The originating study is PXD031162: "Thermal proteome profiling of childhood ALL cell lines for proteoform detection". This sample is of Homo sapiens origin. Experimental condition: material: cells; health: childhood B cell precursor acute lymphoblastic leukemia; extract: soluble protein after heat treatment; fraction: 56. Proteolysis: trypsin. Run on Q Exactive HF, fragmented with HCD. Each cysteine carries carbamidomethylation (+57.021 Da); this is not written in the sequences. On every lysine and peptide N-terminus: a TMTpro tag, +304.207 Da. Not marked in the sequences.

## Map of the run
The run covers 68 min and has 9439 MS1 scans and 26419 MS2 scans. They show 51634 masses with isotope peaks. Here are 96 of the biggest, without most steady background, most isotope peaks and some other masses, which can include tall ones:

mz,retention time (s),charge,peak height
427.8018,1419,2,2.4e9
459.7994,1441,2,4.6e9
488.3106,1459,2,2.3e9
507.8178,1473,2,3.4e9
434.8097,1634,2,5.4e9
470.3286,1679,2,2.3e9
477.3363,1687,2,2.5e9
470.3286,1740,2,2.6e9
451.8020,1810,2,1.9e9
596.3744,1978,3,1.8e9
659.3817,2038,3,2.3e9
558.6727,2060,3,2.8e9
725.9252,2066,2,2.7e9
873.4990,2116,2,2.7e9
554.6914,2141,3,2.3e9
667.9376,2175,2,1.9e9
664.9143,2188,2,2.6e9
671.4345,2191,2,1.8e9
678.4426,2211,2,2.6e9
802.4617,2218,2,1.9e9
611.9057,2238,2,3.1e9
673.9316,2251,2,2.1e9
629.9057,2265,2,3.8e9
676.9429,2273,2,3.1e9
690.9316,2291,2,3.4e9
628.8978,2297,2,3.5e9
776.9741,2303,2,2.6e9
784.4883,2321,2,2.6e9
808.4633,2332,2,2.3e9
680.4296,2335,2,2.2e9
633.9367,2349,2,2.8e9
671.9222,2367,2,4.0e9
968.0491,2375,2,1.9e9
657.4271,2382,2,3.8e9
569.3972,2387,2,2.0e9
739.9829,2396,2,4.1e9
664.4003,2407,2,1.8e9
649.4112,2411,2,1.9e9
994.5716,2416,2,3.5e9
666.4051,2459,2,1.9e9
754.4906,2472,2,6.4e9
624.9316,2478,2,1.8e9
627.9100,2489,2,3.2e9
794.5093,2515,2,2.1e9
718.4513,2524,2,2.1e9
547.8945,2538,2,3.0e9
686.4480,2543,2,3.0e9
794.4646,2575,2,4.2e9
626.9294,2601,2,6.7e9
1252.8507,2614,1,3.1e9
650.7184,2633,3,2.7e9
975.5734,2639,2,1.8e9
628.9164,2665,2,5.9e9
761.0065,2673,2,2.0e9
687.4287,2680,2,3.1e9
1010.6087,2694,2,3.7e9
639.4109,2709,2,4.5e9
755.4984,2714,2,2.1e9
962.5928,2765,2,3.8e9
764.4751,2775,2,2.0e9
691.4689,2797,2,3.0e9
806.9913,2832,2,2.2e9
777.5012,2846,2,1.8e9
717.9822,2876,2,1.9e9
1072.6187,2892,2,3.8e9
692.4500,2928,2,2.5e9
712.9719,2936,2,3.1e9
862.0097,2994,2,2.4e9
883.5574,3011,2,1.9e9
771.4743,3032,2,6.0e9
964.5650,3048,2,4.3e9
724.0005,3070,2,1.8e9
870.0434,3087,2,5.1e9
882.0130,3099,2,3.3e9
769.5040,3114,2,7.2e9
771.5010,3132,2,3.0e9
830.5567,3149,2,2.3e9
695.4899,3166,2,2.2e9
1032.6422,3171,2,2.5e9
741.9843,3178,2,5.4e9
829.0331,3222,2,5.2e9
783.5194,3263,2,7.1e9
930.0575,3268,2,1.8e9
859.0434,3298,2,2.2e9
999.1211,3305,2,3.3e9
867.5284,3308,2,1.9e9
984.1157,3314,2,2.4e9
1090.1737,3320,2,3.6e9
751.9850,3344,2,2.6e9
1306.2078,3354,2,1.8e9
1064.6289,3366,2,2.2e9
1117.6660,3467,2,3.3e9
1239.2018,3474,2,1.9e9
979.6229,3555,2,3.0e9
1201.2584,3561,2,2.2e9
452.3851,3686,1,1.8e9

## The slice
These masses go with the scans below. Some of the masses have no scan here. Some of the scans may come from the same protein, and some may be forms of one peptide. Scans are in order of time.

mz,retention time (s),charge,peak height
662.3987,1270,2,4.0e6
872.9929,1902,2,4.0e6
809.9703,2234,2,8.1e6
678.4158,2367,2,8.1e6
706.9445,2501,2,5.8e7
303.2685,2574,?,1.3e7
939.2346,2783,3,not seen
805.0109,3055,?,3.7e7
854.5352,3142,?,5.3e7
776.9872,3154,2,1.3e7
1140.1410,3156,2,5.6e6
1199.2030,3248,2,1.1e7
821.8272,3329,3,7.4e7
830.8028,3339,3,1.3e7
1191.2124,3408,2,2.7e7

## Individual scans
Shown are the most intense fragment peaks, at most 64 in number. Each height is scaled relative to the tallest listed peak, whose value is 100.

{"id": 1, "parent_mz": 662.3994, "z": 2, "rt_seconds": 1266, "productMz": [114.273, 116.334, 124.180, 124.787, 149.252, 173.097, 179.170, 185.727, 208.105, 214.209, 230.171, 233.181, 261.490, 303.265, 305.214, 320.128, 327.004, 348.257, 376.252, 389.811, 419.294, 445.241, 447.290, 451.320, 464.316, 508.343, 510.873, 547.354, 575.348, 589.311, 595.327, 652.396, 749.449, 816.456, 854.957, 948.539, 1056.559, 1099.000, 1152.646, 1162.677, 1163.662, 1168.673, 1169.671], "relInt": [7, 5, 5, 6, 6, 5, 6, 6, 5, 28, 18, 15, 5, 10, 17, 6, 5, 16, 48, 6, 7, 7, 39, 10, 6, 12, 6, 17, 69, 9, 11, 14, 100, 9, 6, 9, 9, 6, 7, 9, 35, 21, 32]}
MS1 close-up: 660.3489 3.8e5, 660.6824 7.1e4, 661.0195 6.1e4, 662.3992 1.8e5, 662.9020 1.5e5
Best candidate: AAQPGSGK (95%)
Fragment ions: 451.320 is y1; 508.343 is y2; 652.396 is y4; 749.449 is y5; 948.539 is y7; 376.252 is b1; 447.290 is b2; 575.348 is b3; 816.456 is b6; 348.257 is a1; 419.294 is a2; 547.354 is a3; 305.214 is intact tag

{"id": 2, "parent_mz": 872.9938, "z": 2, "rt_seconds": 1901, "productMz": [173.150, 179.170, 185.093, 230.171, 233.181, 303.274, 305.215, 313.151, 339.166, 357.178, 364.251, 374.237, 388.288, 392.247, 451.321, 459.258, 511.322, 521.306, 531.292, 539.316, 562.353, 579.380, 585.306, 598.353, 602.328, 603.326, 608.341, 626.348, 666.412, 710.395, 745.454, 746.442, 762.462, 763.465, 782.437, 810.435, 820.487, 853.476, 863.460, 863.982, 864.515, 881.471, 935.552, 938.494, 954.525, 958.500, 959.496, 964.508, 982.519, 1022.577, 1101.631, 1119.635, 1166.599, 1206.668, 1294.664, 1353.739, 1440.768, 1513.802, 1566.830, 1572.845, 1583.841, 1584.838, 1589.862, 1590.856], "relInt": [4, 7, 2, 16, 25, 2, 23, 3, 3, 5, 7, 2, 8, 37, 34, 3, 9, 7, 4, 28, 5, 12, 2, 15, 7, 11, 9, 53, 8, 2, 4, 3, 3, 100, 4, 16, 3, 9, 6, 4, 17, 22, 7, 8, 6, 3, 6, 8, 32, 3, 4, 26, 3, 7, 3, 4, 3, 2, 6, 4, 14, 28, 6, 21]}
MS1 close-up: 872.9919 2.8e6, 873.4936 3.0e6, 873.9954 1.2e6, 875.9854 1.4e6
Best candidate: SFSPSATPSQK (99%)
Fragment ions: 451.321 is y1; 579.380 is y2; 666.412 is y3; 763.465 is y4; 864.515 is y5; 935.552 is y6; 1022.577 is y7; 1119.635 is y8; 1206.668 is y9; 1353.739 is y10; 392.247 is b1; 539.316 is b2; 626.348 is b3; 810.435 is b5; 881.471 is b6; 982.519 is b7; 1166.599 is b9; 1294.664 is b10; 562.353 is y2-NH3; 745.454 is y4-H2O; 746.442 is y4-NH3; 1101.631 is y8-H2O; 521.306 is b2-H2O; 608.341 is b3-H2O; 863.460 is b6-H2O; 964.508 is b7-H2O; 364.251 is a1; 511.322 is a2; 598.353 is a3; 782.437 is a5; 853.476 is a6; 954.525 is a7; 863.982 is precursor-H2O(2+); 185.093 is internal SP; 313.151 is internal PSQ; 357.178 is internal PSAT; 305.215 is intact tag

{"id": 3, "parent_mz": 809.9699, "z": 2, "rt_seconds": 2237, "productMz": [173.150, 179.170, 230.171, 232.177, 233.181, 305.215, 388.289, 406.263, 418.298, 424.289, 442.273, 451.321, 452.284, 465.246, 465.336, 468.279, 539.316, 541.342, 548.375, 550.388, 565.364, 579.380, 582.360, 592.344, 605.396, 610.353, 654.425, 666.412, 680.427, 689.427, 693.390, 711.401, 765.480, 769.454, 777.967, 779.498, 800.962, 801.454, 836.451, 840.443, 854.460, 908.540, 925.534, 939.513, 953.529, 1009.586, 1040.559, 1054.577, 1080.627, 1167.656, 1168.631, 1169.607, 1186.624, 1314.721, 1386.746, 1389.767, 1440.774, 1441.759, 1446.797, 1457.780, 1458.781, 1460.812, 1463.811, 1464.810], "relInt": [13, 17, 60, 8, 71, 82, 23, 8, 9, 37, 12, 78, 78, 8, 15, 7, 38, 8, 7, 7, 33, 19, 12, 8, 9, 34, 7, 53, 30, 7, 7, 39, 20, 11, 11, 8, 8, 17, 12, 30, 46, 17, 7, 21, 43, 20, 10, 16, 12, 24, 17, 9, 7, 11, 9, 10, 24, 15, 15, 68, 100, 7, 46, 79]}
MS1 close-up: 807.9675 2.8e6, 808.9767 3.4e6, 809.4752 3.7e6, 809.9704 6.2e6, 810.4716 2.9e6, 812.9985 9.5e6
Best candidate: FSATE[Methyl]VTNK (90%)
Fragment ions: 451.321 is y1; 565.364 is y2; 666.412 is y3; 765.480 is y4; 908.540 is y5; 1009.586 is y6; 1080.627 is y7; 1167.656 is y8; 452.284 is b1; 539.316 is b2; 610.353 is b3; 711.401 is b4; 854.460 is b5; 953.529 is b6; 1054.577 is b7; 592.344 is b3-H2O; 693.390 is b4-H2O; 836.451 is b5-H2O; 424.289 is a1; 582.360 is a3; 925.534 is a6; 800.962 is precursor-H2O(2+); 801.454 is precursor-NH3(2+); 305.215 is intact tag

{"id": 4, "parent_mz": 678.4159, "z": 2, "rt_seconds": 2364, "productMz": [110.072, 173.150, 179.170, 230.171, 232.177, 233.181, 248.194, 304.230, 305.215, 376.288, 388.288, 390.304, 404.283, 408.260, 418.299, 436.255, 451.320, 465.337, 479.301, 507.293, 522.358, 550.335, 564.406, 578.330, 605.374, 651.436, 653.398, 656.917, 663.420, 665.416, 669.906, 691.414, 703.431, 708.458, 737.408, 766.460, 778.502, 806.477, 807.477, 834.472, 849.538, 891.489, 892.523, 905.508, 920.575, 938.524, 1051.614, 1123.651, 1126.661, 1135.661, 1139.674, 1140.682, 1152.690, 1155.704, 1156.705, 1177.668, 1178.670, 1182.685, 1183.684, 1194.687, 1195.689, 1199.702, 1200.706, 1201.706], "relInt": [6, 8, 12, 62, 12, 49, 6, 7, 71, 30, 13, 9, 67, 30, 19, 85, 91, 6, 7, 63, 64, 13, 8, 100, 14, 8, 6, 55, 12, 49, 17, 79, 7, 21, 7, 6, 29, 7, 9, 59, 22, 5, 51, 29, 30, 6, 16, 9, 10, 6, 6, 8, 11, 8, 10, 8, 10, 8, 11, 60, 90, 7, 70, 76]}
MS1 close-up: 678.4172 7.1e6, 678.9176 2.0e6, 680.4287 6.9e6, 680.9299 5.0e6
Best candidate: MAALE[Methyl]AK (90%)
Fragment ions: 451.320 is y1; 522.358 is y2; 665.416 is y3; 778.502 is y4; 849.538 is y5; 920.575 is y6; 436.255 is b1; 507.293 is b2; 578.330 is b3; 691.414 is b4; 834.472 is b5; 905.508 is b6; 408.260 is a1; 479.301 is a2; 550.335 is a3; 663.420 is a4; 806.477 is a5; 669.906 is precursor-NH3(2+); 305.215 is intact tag

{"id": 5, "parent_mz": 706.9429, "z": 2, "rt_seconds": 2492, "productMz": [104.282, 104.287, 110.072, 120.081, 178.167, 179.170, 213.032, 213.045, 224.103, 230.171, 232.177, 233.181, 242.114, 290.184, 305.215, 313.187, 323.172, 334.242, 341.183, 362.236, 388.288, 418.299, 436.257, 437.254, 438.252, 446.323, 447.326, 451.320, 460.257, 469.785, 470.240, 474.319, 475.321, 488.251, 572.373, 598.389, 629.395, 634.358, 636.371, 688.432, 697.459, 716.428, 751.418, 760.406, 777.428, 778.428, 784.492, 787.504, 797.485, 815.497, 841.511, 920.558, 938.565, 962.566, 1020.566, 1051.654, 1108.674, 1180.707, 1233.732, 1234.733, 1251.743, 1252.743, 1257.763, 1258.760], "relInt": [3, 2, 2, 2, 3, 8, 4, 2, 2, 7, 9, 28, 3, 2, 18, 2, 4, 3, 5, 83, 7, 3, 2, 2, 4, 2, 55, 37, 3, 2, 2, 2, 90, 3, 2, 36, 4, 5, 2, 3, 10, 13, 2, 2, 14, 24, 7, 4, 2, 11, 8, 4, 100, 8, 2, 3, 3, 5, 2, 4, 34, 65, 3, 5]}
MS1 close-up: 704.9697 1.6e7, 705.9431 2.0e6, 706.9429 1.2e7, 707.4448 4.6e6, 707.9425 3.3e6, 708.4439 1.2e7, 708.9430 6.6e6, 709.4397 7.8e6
Best candidate: GIPGSVFK (99%)
Fragment ions: 451.320 is y1; 598.389 is y2; 697.459 is y3; 784.492 is y4; 841.511 is y5; 938.565 is y6; 469.785 is y6(2+); 1051.654 is y7; 362.236 is b1; 475.321 is b2; 572.373 is b3; 629.395 is b4; 716.428 is b5; 815.497 is b6; 962.566 is b7; 920.558 is y6-H2O; 797.485 is b6-H2O; 334.242 is a1; 447.326 is a2; 688.432 is a5; 787.504 is a6; 224.103 is internal PGS-H2O; 242.114 is internal PGS; 341.183 is internal PGSV; 488.251 is internal PGSVF; 120.081 is imm(F); 305.215 is intact tag

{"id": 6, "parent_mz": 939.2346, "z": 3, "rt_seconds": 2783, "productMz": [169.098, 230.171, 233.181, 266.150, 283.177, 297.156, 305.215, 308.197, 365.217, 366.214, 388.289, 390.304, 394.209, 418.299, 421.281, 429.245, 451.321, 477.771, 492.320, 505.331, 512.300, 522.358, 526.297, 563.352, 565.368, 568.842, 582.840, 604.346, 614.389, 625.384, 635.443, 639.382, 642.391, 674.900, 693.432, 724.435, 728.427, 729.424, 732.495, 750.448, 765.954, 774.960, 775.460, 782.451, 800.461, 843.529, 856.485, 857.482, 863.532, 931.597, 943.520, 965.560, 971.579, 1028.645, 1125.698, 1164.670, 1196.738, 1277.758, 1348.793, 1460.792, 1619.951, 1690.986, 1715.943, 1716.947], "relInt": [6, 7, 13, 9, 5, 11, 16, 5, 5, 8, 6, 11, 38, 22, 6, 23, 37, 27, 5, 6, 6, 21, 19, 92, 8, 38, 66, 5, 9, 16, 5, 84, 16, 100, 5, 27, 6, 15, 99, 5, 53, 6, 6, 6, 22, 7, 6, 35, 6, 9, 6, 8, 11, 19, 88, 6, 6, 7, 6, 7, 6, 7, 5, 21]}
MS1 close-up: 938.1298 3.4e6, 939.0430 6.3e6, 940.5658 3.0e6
Best candidate: SLHSAGPPLLAVTAAPPAQPLAK (98%)
Fragment ions: 451.321 is y1; 522.358 is y2; 635.443 is y3; 732.495 is y4; 931.597 is y6; 1028.645 is y7; 1125.698 is y8; 563.352 is y8(2+); 1196.738 is y9; 505.331 is b2; 642.391 is b3; 729.424 is b4; 365.217 is b4(2+); 800.461 is b5; 857.482 is b6; 429.245 is b6(2+); 477.771 is b7(2+); 526.297 is b8(2+); 1164.670 is b9; 582.840 is b9(2+); 1277.758 is b10; 639.382 is b10(2+); 1348.793 is b11; 674.900 is b11(2+); 724.435 is b12(2+); 774.960 is b13(2+); 1619.951 is b14; 1690.986 is b15; 843.529 is y5-NH3; 782.451 is b5-H2O; 765.954 is b13-H2O(2+); 614.389 is a3; 169.098 is internal AP; 266.150 is internal APP; 297.156 is internal PAQ; 308.197 is internal PPL; 394.209 is internal PPAQ; 421.281 is internal PPLL; 492.320 is internal PPLLA; 604.346 is internal PPAQPL; 305.215 is intact tag; 775.460 is b13(2+) 13C

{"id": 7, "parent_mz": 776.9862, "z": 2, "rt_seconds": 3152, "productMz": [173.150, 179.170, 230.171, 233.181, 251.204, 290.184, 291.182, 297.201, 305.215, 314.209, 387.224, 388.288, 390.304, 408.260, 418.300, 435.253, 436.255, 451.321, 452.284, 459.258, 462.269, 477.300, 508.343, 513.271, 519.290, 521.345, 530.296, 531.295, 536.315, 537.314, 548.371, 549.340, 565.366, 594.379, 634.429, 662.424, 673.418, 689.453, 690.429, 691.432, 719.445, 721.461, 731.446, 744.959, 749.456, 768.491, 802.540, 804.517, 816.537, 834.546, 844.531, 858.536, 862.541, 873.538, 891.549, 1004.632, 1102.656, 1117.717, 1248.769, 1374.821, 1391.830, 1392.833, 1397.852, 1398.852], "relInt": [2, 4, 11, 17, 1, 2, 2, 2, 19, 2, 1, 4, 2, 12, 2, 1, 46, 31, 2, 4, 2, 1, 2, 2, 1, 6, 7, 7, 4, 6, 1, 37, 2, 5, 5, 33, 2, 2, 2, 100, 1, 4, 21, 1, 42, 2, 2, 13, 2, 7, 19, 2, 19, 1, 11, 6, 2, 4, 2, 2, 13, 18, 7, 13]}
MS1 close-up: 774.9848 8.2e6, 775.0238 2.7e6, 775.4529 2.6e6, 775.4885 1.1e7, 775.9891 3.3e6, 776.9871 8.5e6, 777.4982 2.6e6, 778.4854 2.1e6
Best candidate: MLLSLPE[Methyl]K (90%)
Fragment ions: 451.321 is y1; 594.379 is y2; 691.432 is y3; 804.517 is y4; 891.549 is y5; 1004.632 is y6; 1117.717 is y7; 436.255 is b1; 549.340 is b2; 662.424 is b3; 749.456 is b4; 862.541 is b5; 1102.656 is b7; 673.418 is y3-H2O; 873.538 is y5-H2O; 731.446 is b4-H2O; 844.531 is b5-H2O; 408.260 is a1; 521.345 is a2; 634.429 is a3; 721.461 is a4; 834.546 is a5; 314.209 is internal LLS; 305.215 is intact tag

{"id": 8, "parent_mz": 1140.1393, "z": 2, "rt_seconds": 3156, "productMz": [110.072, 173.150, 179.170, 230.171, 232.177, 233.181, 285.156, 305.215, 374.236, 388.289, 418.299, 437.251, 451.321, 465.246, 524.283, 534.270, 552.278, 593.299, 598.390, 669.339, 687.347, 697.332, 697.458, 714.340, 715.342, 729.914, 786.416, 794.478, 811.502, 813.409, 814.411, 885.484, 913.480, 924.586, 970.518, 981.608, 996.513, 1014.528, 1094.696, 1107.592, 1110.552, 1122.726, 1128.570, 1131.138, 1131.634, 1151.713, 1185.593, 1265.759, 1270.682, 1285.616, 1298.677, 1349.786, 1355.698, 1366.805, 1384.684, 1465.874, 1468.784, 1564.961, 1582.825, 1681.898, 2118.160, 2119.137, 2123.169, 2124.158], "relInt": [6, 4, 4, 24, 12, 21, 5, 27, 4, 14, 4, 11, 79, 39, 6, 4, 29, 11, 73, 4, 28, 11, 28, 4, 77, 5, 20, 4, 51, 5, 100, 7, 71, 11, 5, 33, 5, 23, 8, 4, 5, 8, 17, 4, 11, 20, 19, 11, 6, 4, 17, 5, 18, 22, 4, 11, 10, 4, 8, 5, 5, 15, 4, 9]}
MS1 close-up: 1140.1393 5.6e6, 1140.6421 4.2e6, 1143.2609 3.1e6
Best candidate: CSYVVTNGLGINVFK (99%)
Fragment ions: 451.321 is y1; 598.390 is y2; 697.458 is y3; 811.502 is y4; 924.586 is y5; 981.608 is y6; 1094.696 is y7; 1151.713 is y8; 1265.759 is y9; 1366.805 is y10; 1465.874 is y11; 465.246 is b1; 552.278 is b2; 715.342 is b3; 814.411 is b4; 913.480 is b5; 1014.528 is b6; 1128.570 is b7; 1185.593 is b8; 1298.677 is b9; 1355.698 is b10; 1468.784 is b11; 1582.825 is b12; 1681.898 is b13; 794.478 is y4-NH3; 1349.786 is y10-NH3; 534.270 is b2-H2O; 697.332 is b3-H2O; 996.513 is b6-H2O; 1110.552 is b7-H2O; 437.251 is a1; 524.283 is a2; 687.347 is a3; 786.416 is a4; 885.484 is a5; 1270.682 is a9; 1131.138 is precursor-H2O(2+); 1131.634 is precursor-NH3(2+); 285.156 is internal NGL; 305.215 is intact tag

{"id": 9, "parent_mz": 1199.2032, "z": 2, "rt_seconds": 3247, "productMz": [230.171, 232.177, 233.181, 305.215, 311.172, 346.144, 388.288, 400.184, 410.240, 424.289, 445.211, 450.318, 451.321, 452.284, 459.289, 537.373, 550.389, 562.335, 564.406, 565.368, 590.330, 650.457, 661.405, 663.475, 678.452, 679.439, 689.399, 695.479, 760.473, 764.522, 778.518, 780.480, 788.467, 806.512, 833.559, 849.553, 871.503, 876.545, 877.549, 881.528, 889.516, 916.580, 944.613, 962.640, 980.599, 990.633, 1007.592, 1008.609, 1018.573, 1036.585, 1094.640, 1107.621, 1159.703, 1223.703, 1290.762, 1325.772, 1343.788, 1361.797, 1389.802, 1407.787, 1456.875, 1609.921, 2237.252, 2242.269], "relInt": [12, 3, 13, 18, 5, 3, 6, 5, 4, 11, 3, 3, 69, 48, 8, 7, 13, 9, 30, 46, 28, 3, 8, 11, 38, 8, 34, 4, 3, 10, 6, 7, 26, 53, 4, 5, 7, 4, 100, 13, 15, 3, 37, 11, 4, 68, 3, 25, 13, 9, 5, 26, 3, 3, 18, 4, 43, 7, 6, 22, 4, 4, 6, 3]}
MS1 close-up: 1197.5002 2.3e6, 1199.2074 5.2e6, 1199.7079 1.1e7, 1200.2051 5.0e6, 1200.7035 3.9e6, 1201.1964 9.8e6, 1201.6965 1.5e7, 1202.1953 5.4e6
Best candidate: FILQAIPSSQPM[Oxidation]TVLK (90%)
Fragment ions: 451.321 is y1; 564.406 is y2; 663.475 is y3; 764.522 is y4; 1008.609 is y6; 1223.703 is y8; 1407.787 is y10; 452.284 is b1; 565.368 is b2; 678.452 is b3; 806.512 is b4; 877.549 is b5; 990.633 is b6; 1389.802 is b10; 944.613 is y6-CH4SO; 1159.703 is y8-CH4SO; 1343.788 is y10-CH4SO; 1456.875 is y11-CH4SO; 424.289 is a1; 537.373 is a2; 650.457 is a3; 778.518 is a4; 849.553 is a5; 962.640 is a6; 346.144 is internal PM[Oxidation]T; 400.184 is internal PSSQ; 410.240 is internal QAIP; 445.211 is internal PM[Oxidation]TV; 305.215 is intact tag
Probably co-isolated: PGMVVTFAPVNVTTEVK, charge 2, m/z 1199.19; its peaks: 459.289 is b2; 550.389 is y2; 590.330 is b3; 689.399 is b4; 780.480 is y4; 788.467 is b5; 881.528 is y5; 889.516 is b6; 980.599 is y6; 1036.585 is b7; 1094.640 is y7; 1107.621 is b8; 1290.762 is y9; 1361.797 is y10; 1609.921 is y12

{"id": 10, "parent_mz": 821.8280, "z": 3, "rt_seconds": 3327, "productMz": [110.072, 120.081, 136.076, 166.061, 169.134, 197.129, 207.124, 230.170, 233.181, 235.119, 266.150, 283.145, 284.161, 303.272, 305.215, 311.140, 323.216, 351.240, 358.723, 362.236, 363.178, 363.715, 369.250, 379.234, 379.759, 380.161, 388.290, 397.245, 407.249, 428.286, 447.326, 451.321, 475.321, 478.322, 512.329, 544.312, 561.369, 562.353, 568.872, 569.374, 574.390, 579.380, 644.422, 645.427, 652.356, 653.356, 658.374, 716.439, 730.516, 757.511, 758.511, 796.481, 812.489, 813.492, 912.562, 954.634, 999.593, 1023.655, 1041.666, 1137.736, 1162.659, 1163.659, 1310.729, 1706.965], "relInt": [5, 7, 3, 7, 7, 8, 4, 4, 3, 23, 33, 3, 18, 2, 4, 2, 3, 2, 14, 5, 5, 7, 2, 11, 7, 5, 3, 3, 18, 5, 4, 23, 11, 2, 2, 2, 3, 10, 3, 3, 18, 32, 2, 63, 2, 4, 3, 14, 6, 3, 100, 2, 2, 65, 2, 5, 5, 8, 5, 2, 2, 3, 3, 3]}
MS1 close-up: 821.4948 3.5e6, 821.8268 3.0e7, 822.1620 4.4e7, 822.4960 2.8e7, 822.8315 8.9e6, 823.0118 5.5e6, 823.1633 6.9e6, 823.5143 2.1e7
Best candidate: GLVAIPVSIFYSVPHQK (99%)
Fragment ions: 451.321 is y1; 579.380 is y2; 716.439 is y3; 358.723 is y3(2+); 813.492 is y4; 407.249 is y4(2+); 912.562 is y5; 999.593 is y6; 1162.659 is y7; 362.236 is b1; 475.321 is b2; 574.390 is b3; 645.427 is b4; 758.511 is b5; 954.634 is b7; 1041.666 is b8; 561.369 is y2-H2O; 562.353 is y2-NH3; 1023.655 is b8-H2O; 447.326 is a2; 730.516 is a5; 169.134 is internal PV-CO; 197.129 is internal PV; 207.124 is internal PH-CO; 235.119 is internal PH; 266.150 is internal PVS-H2O; 283.145 is internal FY-CO; 284.161 is internal PVS; 311.140 is internal FY; 363.178 is internal PHQ; 397.245 is internal IPVS; 544.312 is internal PVSIF; 110.072 is imm(H); 120.081 is imm(F); 136.076 is imm(Y); 305.215 is intact tag; 1163.659 is y7 13C

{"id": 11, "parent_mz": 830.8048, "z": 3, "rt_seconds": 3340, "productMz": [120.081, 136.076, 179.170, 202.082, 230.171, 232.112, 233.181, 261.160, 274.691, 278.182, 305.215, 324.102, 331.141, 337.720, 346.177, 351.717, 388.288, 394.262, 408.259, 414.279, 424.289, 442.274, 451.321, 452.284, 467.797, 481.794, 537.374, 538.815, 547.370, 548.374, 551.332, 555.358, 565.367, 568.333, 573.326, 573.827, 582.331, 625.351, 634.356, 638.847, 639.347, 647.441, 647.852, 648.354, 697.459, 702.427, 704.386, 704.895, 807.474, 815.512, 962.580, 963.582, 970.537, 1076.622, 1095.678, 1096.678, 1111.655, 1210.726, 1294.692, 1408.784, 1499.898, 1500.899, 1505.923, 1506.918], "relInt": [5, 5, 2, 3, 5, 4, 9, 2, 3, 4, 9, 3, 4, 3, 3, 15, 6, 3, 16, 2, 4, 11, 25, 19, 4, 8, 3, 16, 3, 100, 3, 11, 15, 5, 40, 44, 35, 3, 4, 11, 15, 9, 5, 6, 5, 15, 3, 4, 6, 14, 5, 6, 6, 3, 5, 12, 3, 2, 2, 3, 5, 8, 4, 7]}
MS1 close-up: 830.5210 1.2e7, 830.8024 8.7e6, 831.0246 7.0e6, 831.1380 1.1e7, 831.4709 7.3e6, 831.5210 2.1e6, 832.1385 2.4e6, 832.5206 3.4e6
Best candidate: HLFLFNSMILYCVPK (99%)
Fragment ions: 451.321 is y1; 548.374 is y2; 274.691 is y2(2+); 647.441 is y3; 807.474 is y4; 970.537 is y5; 442.274 is b1; 555.358 is b2; 278.182 is b2(2+); 702.427 is b3; 351.717 is b3(2+); 815.512 is b4; 408.259 is b4(2+); 962.580 is b5; 481.794 is b5(2+); 1076.622 is b6; 538.815 is b6(2+); 582.331 is b7(2+); 1294.692 is b8; 647.852 is b8(2+); 573.326 is b7-H2O(2+); 638.847 is b8-H2O(2+); 414.279 is a1; 202.082 is internal NS; 261.160 is internal LF; 324.102 is internal YC; 120.081 is imm(F); 136.076 is imm(Y); 305.215 is intact tag; 573.827 is b7-H2O(2+) 13C; 639.347 is b8-H2O(2+) 13C; 648.354 is b8(2+) 13C; 963.582 is b5 13C

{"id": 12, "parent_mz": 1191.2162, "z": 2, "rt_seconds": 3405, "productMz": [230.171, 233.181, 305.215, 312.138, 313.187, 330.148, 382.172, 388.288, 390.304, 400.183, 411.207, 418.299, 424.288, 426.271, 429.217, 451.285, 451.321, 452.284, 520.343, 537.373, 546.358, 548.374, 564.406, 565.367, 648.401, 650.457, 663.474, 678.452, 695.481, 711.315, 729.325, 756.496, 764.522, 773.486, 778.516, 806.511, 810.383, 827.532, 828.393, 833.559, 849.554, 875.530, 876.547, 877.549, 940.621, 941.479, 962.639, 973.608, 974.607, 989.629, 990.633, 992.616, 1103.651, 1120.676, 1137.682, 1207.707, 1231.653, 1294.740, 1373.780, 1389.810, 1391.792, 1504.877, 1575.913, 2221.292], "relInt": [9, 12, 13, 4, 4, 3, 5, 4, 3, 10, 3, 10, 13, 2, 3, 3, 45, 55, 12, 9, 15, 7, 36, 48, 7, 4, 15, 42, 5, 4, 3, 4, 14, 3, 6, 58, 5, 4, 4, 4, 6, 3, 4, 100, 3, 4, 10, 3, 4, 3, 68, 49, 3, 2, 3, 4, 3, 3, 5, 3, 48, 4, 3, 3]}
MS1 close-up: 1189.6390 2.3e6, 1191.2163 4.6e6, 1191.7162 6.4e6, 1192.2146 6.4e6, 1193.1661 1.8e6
Against scan 9, the neutral mass is about 15.97 Da lighter. The peaks in common include that scan's b4, b5, b6, b10, y1, y2, y3 and y4. Moved by the same mass: that scan's y6 to 992.616, y8 to 1207.707, y10 to 1391.792.
Best candidate: FILQAIPSSQPMTVLK (99%)
Fragment ions: 451.321 is y1; 564.406 is y2; 663.474 is y3; 764.522 is y4; 992.616 is y6; 1120.676 is y7; 1207.707 is y8; 1294.740 is y9; 1391.792 is y10; 1504.877 is y11; 1575.913 is y12; 452.284 is b1; 565.367 is b2; 678.452 is b3; 806.511 is b4; 877.549 is b5; 990.633 is b6; 1389.810 is b10; 974.607 is y6-H2O; 1103.651 is y7-NH3; 1373.780 is y10-H2O; 973.608 is b6-NH3; 424.288 is a1; 537.373 is a2; 650.457 is a3; 778.516 is a4; 849.554 is a5; 962.639 is a6; 312.138 is internal PMT-H2O; 313.187 is internal LQA; 330.148 is internal PMT; 400.183 is internal PSSQ; 426.271 is internal ILQA; 429.217 is internal PMTV; 305.215 is intact tag

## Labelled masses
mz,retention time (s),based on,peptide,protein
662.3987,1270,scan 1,AAQPGSGK,SSB
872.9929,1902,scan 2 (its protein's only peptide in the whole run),SFSPSATPSQK,POLA2 (rests on one peptide)
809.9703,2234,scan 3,FSATE[Methyl]VTNK,CCAR2
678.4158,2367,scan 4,MAALE[Methyl]AK,SSB
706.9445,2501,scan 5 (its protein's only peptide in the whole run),GIPGSVFK,GLDC (rests on one peptide)
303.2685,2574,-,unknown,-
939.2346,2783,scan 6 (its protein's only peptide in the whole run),SLHSAGPPLLAVTAAPPAQPLAK,BRD2 (rests on one peptide)
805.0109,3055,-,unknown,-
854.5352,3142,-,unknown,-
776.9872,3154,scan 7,MLLSLPE[Methyl]K,CCAR2
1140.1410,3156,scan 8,CSYVVTNGLGINVFK,NAMPT
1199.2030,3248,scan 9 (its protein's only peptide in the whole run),FILQAIPSSQPM[Oxidation]TVLK,ELF1 (rests on one peptide)
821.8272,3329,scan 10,GLVAIPVSIFYSVPHQK,KYAT1
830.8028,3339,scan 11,HLFLFNSMILYCVPK,FGD3
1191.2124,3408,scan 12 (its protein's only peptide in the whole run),FILQAIPSSQPMTVLK,ELF1 (rests on one peptide)

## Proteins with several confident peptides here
- Scans 1 and 4: 2 peptides of Lupus La protein (SSB, P05455). These scans cover residues 10-16 and 345-352 of its 408 residues.
- Scans 3 and 7: 2 peptides of Cell cycle and apoptosis regulator protein 2 (CCAR2, Q8N163). These scans cover residues 559-566 and 847-855 of its 923 residues.